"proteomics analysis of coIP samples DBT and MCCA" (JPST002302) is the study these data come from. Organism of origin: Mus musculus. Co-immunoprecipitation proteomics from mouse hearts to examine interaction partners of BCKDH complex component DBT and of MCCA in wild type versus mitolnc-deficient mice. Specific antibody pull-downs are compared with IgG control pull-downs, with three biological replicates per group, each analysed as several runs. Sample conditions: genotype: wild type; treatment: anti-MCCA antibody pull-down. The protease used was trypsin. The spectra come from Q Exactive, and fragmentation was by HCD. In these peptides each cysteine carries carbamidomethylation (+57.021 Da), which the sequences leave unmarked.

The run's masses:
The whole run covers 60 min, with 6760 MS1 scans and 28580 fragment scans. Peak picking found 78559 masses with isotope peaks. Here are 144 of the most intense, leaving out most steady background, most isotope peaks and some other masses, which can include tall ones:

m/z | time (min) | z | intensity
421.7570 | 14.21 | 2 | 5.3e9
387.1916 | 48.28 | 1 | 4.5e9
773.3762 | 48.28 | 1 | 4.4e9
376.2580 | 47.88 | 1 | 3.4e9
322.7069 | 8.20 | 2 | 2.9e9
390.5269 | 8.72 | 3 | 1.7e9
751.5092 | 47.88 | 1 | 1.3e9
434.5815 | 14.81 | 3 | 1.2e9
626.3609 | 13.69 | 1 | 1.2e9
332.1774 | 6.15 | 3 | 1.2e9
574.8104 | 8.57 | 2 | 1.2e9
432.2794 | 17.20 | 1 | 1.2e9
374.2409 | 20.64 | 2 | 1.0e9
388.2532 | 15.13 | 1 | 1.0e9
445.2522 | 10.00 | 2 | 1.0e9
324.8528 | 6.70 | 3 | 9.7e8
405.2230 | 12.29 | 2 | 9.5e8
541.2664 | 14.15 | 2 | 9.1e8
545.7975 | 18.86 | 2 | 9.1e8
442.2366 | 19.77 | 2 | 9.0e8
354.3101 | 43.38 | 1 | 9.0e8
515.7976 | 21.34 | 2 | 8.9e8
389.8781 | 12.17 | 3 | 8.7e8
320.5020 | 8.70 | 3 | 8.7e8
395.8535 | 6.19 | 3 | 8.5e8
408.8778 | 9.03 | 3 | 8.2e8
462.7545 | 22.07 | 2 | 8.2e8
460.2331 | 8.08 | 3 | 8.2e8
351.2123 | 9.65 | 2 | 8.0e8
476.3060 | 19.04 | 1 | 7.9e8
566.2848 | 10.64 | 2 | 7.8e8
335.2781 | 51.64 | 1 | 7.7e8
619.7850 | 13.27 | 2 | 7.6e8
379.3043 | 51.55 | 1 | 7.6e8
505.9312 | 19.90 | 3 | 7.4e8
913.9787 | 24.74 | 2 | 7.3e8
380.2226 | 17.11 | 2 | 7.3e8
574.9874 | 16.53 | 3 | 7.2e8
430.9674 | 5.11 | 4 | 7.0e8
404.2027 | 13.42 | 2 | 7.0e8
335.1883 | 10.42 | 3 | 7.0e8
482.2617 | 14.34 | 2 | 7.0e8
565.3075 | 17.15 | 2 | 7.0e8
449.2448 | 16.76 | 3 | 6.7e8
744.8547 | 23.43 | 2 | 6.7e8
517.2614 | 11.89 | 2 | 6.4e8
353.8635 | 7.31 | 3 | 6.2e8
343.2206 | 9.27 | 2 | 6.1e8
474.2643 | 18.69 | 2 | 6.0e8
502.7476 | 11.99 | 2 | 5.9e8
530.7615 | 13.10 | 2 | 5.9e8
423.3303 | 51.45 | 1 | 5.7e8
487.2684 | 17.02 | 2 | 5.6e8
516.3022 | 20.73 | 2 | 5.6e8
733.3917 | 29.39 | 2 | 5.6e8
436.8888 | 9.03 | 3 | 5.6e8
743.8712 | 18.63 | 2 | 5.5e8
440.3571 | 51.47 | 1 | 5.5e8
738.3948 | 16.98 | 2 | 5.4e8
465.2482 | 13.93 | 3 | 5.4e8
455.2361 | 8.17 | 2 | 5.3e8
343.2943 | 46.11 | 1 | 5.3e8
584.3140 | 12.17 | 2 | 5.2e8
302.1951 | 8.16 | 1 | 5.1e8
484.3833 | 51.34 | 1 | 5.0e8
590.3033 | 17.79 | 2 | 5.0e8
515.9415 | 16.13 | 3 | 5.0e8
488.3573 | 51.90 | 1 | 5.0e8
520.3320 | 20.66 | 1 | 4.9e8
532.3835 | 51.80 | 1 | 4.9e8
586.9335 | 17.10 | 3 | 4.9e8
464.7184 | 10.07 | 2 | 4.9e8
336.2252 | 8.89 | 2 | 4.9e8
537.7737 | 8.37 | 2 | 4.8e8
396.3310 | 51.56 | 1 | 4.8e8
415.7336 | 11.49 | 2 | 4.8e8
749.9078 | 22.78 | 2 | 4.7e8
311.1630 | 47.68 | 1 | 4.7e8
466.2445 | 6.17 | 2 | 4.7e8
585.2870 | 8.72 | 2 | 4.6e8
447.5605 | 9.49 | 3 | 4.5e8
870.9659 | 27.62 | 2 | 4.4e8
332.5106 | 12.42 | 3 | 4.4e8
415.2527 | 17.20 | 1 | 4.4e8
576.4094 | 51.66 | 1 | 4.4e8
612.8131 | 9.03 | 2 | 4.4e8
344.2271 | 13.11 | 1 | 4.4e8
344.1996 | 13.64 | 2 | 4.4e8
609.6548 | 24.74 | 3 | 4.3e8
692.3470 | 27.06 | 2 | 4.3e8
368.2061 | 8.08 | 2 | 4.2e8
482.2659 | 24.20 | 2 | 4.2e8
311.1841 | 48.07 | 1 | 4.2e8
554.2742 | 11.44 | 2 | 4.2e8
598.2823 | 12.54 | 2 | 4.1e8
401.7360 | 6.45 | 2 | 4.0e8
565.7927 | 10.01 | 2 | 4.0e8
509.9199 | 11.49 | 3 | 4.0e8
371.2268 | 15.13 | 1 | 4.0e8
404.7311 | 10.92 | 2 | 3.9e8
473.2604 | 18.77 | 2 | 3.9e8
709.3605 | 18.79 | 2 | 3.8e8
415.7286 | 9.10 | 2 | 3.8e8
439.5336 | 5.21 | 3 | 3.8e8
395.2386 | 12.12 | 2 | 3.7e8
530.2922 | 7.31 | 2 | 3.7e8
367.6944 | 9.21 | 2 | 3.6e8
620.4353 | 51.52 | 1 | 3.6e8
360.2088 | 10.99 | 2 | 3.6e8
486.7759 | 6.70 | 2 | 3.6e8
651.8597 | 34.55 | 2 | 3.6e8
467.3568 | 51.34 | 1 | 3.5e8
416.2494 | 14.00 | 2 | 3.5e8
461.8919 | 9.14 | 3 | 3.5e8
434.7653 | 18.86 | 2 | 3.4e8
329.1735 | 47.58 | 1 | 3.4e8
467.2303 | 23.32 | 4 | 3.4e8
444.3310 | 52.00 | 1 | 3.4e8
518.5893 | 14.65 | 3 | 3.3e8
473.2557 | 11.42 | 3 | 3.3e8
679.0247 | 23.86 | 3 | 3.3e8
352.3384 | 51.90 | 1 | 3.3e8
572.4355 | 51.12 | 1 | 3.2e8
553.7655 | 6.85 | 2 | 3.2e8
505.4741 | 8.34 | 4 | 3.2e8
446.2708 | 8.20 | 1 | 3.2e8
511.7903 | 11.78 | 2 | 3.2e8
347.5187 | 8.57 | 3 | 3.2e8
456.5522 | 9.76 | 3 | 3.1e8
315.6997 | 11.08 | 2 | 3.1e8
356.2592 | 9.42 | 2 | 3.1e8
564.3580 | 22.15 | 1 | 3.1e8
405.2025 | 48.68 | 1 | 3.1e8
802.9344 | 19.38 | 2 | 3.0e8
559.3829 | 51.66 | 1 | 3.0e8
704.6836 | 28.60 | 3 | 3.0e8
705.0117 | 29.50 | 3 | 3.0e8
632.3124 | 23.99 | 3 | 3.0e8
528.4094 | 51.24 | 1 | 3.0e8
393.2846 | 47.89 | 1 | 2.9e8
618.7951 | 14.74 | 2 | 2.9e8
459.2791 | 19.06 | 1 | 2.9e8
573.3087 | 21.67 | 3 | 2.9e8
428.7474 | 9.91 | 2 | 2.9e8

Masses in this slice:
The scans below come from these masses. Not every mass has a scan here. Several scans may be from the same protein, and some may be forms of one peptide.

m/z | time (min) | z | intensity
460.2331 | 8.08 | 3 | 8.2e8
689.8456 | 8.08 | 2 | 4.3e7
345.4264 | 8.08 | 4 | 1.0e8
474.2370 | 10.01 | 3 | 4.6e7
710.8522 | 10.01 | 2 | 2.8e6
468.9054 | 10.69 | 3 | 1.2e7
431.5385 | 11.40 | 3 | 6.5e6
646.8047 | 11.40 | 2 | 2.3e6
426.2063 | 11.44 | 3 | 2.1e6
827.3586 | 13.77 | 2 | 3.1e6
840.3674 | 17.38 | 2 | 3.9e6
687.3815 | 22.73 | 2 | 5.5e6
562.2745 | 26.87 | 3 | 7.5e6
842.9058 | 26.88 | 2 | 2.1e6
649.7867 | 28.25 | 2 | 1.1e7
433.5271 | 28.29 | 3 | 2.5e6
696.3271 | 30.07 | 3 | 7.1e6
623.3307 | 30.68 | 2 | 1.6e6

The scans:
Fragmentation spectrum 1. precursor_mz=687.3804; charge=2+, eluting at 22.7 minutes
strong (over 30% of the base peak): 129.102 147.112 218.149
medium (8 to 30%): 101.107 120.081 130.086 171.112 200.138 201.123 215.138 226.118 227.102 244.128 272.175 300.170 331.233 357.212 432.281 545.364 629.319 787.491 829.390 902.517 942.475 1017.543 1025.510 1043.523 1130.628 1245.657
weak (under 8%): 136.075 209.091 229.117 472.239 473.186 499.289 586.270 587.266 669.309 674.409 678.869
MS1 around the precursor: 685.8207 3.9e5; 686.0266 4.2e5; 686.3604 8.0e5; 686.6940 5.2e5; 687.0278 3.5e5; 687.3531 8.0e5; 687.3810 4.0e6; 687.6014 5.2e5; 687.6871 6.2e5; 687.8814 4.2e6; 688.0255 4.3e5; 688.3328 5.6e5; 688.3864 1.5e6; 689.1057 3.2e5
Labelled peaks:
147.112: y1
218.149: y2
331.233: y3
432.281: y4
545.364: y5
674.409: y6
787.491: y7
902.517: y8
1017.543: y9
1130.628: y10
1245.657: y11
244.128: b2
357.212: b3
472.239: b4
587.266: b5
829.390: b7
942.475: b8
1043.523: b9
129.102: y1-H2O
130.086: y1-NH3
200.138: y2-H2O
201.123: y2-NH3
226.118: b2-H2O
227.102: b2-NH3
1025.510: b9-H2O
101.107: a1
678.869: precursor-NH3 2+
215.138: internal-LT
229.117: internal-DI
473.186: internal-DDLE
Assignment: KDIDDLELTLAK, 99%
Source protein: Myosin-6 (Myh6, Q02566) (or a close relative)

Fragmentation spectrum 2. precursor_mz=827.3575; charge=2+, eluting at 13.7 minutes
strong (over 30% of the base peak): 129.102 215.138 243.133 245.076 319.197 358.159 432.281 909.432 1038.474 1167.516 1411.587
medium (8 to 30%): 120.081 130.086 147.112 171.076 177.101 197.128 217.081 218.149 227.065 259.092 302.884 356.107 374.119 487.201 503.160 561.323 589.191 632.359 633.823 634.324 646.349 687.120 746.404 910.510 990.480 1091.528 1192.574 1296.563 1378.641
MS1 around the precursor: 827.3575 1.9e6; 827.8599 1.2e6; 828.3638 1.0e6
Labelled peaks:
147.112: y1
218.149: y2
319.197: y3
432.281: y4
561.323: y5
632.359: y6
746.404: y7
909.432: y8
1038.474: y9
1167.516: y10
1296.563: y11
1411.587: y12
243.133: b2
358.159: b3
487.201: b4
129.102: y1-H2O
130.086: y1-NH3
215.138: a2
217.081: internal-ED-CO
227.065: internal-ED-H2O
245.076: internal-ED
259.092: internal-EE
356.107: internal-EDE-H2O
374.119: internal-EDE
503.160: internal-EDEE
Assignment: LEDEEEM(diox)NAELTAK, 90%
Source protein: Myosin-6 (Myh6, Q02566) (or a close relative)

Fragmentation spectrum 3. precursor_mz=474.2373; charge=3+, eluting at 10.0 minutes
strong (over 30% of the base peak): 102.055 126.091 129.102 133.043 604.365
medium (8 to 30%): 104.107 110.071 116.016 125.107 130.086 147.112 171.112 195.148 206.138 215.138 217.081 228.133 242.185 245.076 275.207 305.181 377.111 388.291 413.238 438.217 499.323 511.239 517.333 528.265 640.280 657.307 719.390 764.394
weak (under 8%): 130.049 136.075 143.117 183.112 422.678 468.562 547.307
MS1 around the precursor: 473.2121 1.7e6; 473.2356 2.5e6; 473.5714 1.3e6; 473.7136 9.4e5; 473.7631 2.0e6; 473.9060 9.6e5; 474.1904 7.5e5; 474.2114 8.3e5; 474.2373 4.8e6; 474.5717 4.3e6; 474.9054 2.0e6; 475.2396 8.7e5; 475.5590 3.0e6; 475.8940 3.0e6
Labelled peaks:
147.112: y1
275.207: y2
388.291: y3
517.333: y4
604.365: y5
764.394: y6
171.112: b1
413.238: b3
528.265: b4
657.307: b5
129.102: y1-H2O
130.086: y1-NH3
499.323: y4-H2O
438.217: y7-H2O 2+
511.239: b4-NH3
640.280: b5-NH3
143.117: a1
468.562: precursor-NH3 3+
217.081: internal-SE
242.185: internal-LK
245.076: internal-ED
377.111: internal-ECS
102.055: immonium E
133.043: immonium C(cam)
Assignment: (ac)-KLEDECSELKK, 90%
Source protein: Myosin-6 (Myh6, Q02566) (or a close relative)

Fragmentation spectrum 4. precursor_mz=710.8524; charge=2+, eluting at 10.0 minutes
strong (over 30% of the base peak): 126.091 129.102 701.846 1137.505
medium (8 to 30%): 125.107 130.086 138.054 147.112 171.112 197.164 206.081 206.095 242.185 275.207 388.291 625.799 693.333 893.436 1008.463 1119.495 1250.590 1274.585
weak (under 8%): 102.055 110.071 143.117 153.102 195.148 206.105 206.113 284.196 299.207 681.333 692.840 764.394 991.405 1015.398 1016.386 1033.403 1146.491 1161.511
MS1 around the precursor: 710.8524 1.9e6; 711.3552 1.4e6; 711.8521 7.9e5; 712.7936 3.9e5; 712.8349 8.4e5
The same neutral mass as scan 3, at another charge and at about the same time. Recurring here: scan 3's b1, y1, y2, y3 and y6.
Labelled peaks:
147.112: y1
275.207: y2
388.291: y3
764.394: y6
893.436: y7
1008.463: y8
1137.505: y9
1250.590: y10
625.799: y10 2+
171.112: b1
284.196: b2
1033.403: b8
1146.491: b9
1274.585: b10
129.102: y1-H2O
130.086: y1-NH3
1119.495: y9-H2O
1015.398: b8-H2O
1016.386: b8-NH3
143.117: a1
701.846: precursor-H2O 2+
242.185: internal-LK
102.055: immonium E
Assignment: (ac)-KLEDECSELKK, 90%
Source protein: Myosin-6 (Myh6, Q02566) (or a close relative)

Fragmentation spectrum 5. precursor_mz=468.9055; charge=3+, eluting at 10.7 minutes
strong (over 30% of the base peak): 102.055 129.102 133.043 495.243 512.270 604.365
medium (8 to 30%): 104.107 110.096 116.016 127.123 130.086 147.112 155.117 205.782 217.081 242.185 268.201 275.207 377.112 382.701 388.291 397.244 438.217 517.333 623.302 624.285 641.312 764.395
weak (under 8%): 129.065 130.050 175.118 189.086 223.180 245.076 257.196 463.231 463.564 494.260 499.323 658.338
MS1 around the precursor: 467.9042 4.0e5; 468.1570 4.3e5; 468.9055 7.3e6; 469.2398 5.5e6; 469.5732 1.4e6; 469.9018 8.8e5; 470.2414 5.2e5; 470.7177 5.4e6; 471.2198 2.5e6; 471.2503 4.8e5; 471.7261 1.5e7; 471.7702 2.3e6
Against scan 3, this peptide measures about 16.00 Da lighter. The peaks in common include scan 3's y1, y2, y3, y4, y5 and y6. Shifted by that mass: scan 3's b1 to 155.117, b3 to 397.244, b4 to 512.270, b5 to 641.312.
Labelled peaks:
147.112: y1
275.207: y2
388.291: y3
517.333: y4
604.365: y5
764.395: y6
382.701: y6 2+
155.117: b1
268.201: b2
397.244: b3
512.270: b4
641.312: b5
129.102: y1-H2O
130.086: y1-NH3
257.196: y2-H2O
499.323: y4-H2O
438.217: y7-H2O 2+
494.260: b4-H2O
495.243: b4-NH3
623.302: b5-H2O
624.285: b5-NH3
127.123: a1
463.231: precursor-NH3 3+
189.086: internal-SE-CO
217.081: internal-SE
242.185: internal-LK
245.076: internal-ED
377.112: internal-ECS
102.055: immonium E
133.043: immonium C(cam)
463.564: precursor-NH3 3+ iso1
Assignment: (+26)-KLEDECSELKK, 90%
Source protein: Myosin-6 (Myh6, Q02566) (or a close relative)

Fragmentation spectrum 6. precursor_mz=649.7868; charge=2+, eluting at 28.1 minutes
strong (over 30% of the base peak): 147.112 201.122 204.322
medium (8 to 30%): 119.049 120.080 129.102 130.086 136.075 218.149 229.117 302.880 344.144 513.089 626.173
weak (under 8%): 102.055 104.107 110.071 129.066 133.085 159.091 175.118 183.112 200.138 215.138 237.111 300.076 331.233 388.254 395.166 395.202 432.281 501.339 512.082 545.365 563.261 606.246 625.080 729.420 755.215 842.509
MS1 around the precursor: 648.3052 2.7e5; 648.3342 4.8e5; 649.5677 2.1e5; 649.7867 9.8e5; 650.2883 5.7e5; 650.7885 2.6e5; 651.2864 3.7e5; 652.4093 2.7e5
Against scan 1, this peptide measures about 75.19 Da lighter. Shared peaks include scan 1's y1, y2, y3, y4 and y5. Moved by the same mass: scan 1's b5 to 512.082 (b4 here).
Labelled peaks:
147.112: y1
218.149: y2
331.233: y3
432.281: y4
545.365: y5
229.117: b2
344.144: b3
512.082: b4
129.102: y1-H2O
130.086: y1-NH3
200.138: y2-H2O
201.122: a2
215.138: internal-LT
102.055: immonium E
Assignment: DIDDLELTLAK with an iron(III) ion in place of three protons (+52.911 Da); the site is not settled, 90%
Source protein: Myosin-6 (Myh6, Q02566) (or a close relative)

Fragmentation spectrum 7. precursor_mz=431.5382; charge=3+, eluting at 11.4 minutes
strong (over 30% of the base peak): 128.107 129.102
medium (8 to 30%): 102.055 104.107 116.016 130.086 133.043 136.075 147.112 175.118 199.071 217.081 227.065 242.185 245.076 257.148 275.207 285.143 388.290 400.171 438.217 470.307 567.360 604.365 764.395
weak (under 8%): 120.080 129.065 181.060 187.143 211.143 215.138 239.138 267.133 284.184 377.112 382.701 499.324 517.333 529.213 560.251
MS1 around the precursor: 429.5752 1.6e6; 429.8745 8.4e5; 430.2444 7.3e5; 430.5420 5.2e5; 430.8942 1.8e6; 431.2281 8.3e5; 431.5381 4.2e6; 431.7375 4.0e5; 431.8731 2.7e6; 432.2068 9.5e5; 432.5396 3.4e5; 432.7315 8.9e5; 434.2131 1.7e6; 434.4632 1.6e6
Relative to scan 3, this peptide measures about 128.10 Da lighter. The peaks in common include that scan's y1, y2, y3, y4, y5 and y6. Moved by the same mass: that scan's b3 to 285.143 (b2 here), b4 to 400.171 (b3 here), b5 to 529.213 (b4 here).
Labelled peaks:
147.112: y1
275.207: y2
388.290: y3
517.333: y4
604.365: y5
764.395: y6
382.701: y6 2+
285.143: b2
400.171: b3
529.213: b4
129.102: y1-H2O
130.086: y1-NH3
499.324: y4-H2O
438.217: y7-H2O 2+
560.251: y9-H2O 2+
267.133: b2-H2O
128.107: a1
257.148: a2
199.071: internal-SE-H2O
217.081: internal-SE
227.065: internal-ED-H2O
242.185: internal-LK
245.076: internal-ED
377.112: internal-ECS
102.055: immonium E
133.043: immonium C(cam)
Assignment: (ac)-LEDECSELKK, 90%
Source protein: Myosin-6 (Myh6, Q02566) (or a close relative)

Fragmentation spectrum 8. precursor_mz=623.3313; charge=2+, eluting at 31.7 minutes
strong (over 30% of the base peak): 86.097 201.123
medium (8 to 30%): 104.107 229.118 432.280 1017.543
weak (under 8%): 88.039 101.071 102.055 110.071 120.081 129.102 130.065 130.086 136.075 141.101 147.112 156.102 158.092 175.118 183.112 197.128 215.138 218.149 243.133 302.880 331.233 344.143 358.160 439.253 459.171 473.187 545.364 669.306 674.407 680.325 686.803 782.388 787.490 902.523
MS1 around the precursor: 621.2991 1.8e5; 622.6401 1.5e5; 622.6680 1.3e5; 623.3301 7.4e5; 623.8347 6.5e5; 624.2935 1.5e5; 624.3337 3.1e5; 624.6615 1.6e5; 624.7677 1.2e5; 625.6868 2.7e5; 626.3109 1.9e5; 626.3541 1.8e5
Relative to scan 6, the neutral mass is about 52.91 Da lighter. The peaks in common include that scan's b2, b3, y1, y2, y3, y4 and y5. Shifted by that mass: scan 6's b4 to 459.171.
Labelled peaks:
147.112: y1
218.149: y2
331.233: y3
432.280: y4
545.364: y5
674.407: y6
787.490: y7
902.523: y8
1017.543: y9
229.118: b2
344.143: b3
459.171: b4
129.102: y1-H2O
130.086: y1-NH3
88.039: a1
201.123: a2
197.128: internal-LT-H2O
215.138: internal-LT
243.133: internal-LE
358.160: internal-DLE
473.187: internal-DDLE
86.097: immonium L/I
102.055: immonium E
Assignment: DIDDLELTLAK, 99%
Source protein: Myosin-6 (Myh6, Q02566) (or a close relative)

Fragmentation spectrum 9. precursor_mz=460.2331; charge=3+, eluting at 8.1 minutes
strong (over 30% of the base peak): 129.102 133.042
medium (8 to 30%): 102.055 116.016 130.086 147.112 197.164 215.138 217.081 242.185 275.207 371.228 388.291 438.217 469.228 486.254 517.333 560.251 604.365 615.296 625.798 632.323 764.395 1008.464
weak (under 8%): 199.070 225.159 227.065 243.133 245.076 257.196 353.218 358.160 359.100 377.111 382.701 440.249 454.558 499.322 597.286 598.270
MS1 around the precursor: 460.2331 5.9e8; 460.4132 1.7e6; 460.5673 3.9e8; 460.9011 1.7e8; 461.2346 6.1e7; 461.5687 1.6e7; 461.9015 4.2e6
Compared with scan 5, the neutral mass is about 26.02 Da lighter. Shared peaks include scan 5's y1, y2, y3, y4, y5, y6 and y6 2+. Moved by the same mass: scan 5's b2 to 242.185, b3 to 371.228, b4 to 486.254, b5 to 615.296.
Labelled peaks:
147.112: y1
275.207: y2
388.291: y3
517.333: y4
604.365: y5
764.395: y6
382.701: y6 2+
1008.464: y8
625.798: y10 2+
242.185: b2
371.228: b3
486.254: b4
615.296: b5
129.102: y1-H2O
130.086: y1-NH3
257.196: y2-H2O
499.322: y4-H2O
438.217: y7-H2O 2+
560.251: y9-H2O 2+
225.159: b2-NH3
353.218: b3-H2O
469.228: b4-NH3
597.286: b5-H2O
598.270: b5-NH3
454.558: precursor-NH3 3+
199.070: internal-SE-H2O
215.138: internal-LE-CO
217.081: internal-SE
227.065: internal-ED-H2O
243.133: internal-LE
245.076: internal-ED
358.160: internal-LED
359.100: internal-ECS-H2O
377.111: internal-ECS
102.055: immonium E
133.042: immonium C(cam)
Assignment: KLEDECSELKK, 99%
Source protein: Myosin-6 (Myh6, Q02566) (or a close relative)

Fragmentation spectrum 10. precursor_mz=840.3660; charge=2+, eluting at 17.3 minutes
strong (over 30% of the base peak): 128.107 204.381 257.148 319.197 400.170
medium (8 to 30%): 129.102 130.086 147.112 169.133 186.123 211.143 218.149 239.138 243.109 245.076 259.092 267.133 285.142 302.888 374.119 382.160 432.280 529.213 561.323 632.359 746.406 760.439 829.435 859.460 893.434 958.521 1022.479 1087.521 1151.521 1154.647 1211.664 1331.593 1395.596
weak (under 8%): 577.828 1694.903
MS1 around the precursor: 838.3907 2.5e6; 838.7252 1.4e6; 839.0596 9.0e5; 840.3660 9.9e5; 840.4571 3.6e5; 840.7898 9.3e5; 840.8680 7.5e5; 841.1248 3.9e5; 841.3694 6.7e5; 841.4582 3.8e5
Against scan 2, this peptide measures about 26.02 Da heavier. The peaks in common include scan 2's y1, y2, y3, y4, y5, y6 and y7.
Labelled peaks:
147.112: y1
218.149: y2
319.197: y3
432.280: y4
561.323: y5
632.359: y6
746.406: y7
893.434: y8
1022.479: y9
1151.521: y10
1395.596: y12
285.142: b2
400.170: b3
529.213: b4
129.102: y1-H2O
130.086: y1-NH3
829.435: y8-CH4SO
1087.521: y10-CH4SO
1331.593: y12-CH4SO
267.133: b2-H2O
382.160: b3-H2O
128.107: a1
257.148: a2
245.076: internal-ED
259.092: internal-EE
374.119: internal-EDE
Assignment: (ac)-LEDEEEM(ox)NAELTAK, 80%
Source protein: Myosin-6 (Myh6, Q02566) (or a close relative), if the peptide is right

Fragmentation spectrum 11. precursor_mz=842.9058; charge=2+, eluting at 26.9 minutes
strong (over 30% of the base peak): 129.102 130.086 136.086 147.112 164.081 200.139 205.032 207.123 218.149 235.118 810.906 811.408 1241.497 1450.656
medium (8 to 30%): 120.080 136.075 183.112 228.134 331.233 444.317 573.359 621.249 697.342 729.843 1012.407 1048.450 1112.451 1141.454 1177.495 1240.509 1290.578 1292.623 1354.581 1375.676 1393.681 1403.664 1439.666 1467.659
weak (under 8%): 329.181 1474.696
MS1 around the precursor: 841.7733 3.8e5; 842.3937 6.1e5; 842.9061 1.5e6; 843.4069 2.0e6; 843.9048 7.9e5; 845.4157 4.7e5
Labelled peaks:
147.112: y1
218.149: y2
331.233: y3
444.317: y4
573.359: y5
228.134: b2
329.181: b3
1112.451: b10
1241.497: b11
1354.581: b12
1467.659: b13
129.102: y1-H2O
130.086: y1-NH3
1292.623: y12-CH4SO
1393.681: y13-CH4SO
1439.666: y13-H2O
1048.450: b10-CH4SO
1177.495: b11-CH4SO
1290.578: b12-CH4SO
1403.664: b13-CH4SO
1474.696: b14-CH4SO
200.139: a2
810.906: precursor-CH4SO 2+
811.408: precursor-CH4SO 2+ iso1
Assignment: NLTEEM(ox)AGLDEIIAK + a sodium ion in place of a proton (+21.982 Da) (site open), 90%
Source protein: Myosin-6 (Myh6, Q02566)

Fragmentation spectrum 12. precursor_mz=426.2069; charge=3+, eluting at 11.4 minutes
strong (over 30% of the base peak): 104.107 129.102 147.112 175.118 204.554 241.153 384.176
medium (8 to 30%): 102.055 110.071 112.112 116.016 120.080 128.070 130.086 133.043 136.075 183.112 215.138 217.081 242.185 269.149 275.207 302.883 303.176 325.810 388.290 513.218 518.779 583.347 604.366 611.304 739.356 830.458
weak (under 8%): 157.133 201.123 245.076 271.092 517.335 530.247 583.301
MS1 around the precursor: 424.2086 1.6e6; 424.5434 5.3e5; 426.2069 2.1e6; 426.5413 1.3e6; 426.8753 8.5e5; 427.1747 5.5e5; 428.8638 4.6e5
Relative to scan 5, the neutral mass is about 128.10 Da lighter. Shared peaks include scan 5's y1, y2, y3, y4 and y5. Shifted by that mass: scan 5's b3 to 269.149 (b2 here), b4 to 384.176 (b3 here), b5 to 513.218 (b4 here).
Labelled peaks:
147.112: y1
275.207: y2
388.290: y3
517.335: y4
604.366: y5
269.149: b2
384.176: b3
513.218: b4
129.102: y1-H2O
130.086: y1-NH3
112.112: a1
241.153: a2
102.055: immonium E
133.043: immonium C(cam)
Assignment: (+26)-LEDECSELKK, 90%
Source protein: Myosin-6 (Myh6, Q02566) (or a close relative)

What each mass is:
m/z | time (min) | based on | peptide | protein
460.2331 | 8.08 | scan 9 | KLEDECSELKK | Myh6 (or a close relative)
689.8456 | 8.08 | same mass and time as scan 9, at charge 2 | KLEDECSELKK | Myh6 (or a close relative)
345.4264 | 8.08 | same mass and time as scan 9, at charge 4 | KLEDECSELKK | Myh6 (or a close relative)
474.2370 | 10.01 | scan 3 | (ac)-KLEDECSELKK | Myh6 (or a close relative)
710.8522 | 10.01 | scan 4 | (ac)-KLEDECSELKK | Myh6 (or a close relative)
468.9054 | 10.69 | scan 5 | (+26)-KLEDECSELKK | Myh6 (or a close relative)
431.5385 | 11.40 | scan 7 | (ac)-LEDECSELKK | Myh6 (or a close relative)
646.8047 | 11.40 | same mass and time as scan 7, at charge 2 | (ac)-LEDECSELKK | Myh6 (or a close relative)
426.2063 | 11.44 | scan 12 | (+26)-LEDECSELKK | Myh6 (or a close relative)
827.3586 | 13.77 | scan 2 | LEDEEEM(diox)NAELTAK | Myh6 (or a close relative)
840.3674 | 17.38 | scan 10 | (ac)-LEDEEEM(ox)NAELTAK (uncertain) | Myh6 (or a close relative), if the peptide is right
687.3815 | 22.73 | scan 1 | KDIDDLELTLAK | Myh6 (or a close relative)
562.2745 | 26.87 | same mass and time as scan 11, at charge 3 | NLTEEM(ox)AGLDEIIAK with a sodium ion in place of a proton (+21.982 Da) (unlocalised) | Myh6
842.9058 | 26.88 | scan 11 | NLTEEM(ox)AGLDEIIAK with a sodium ion in place of a proton (+21.982 Da); the site is not settled | Myh6
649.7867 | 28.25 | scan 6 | DIDDLELTLAK with an iron(III) ion in place of three protons (+52.911 Da); the site is not settled | Myh6 (or a close relative)
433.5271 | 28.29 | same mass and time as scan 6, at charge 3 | DIDDLELTLAK, carrying an iron(III) ion in place of three protons (+52.911 Da) at an undetermined site | Myh6 (or a close relative)
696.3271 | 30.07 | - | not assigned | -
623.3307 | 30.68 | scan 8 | DIDDLELTLAK | Myh6 (or a close relative)

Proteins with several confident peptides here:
- Scans 1, 2, 3, 4, 5, 6, 7, 8, 9, 11 and 12: 6 peptides of Myosin-6 (Myh6, Q02566). These scans cover residues 928-941, 944-965 and 979-993 of its 1938 residues. 5 of the peptides could also come from a close relative. Scan 10 may belong here too.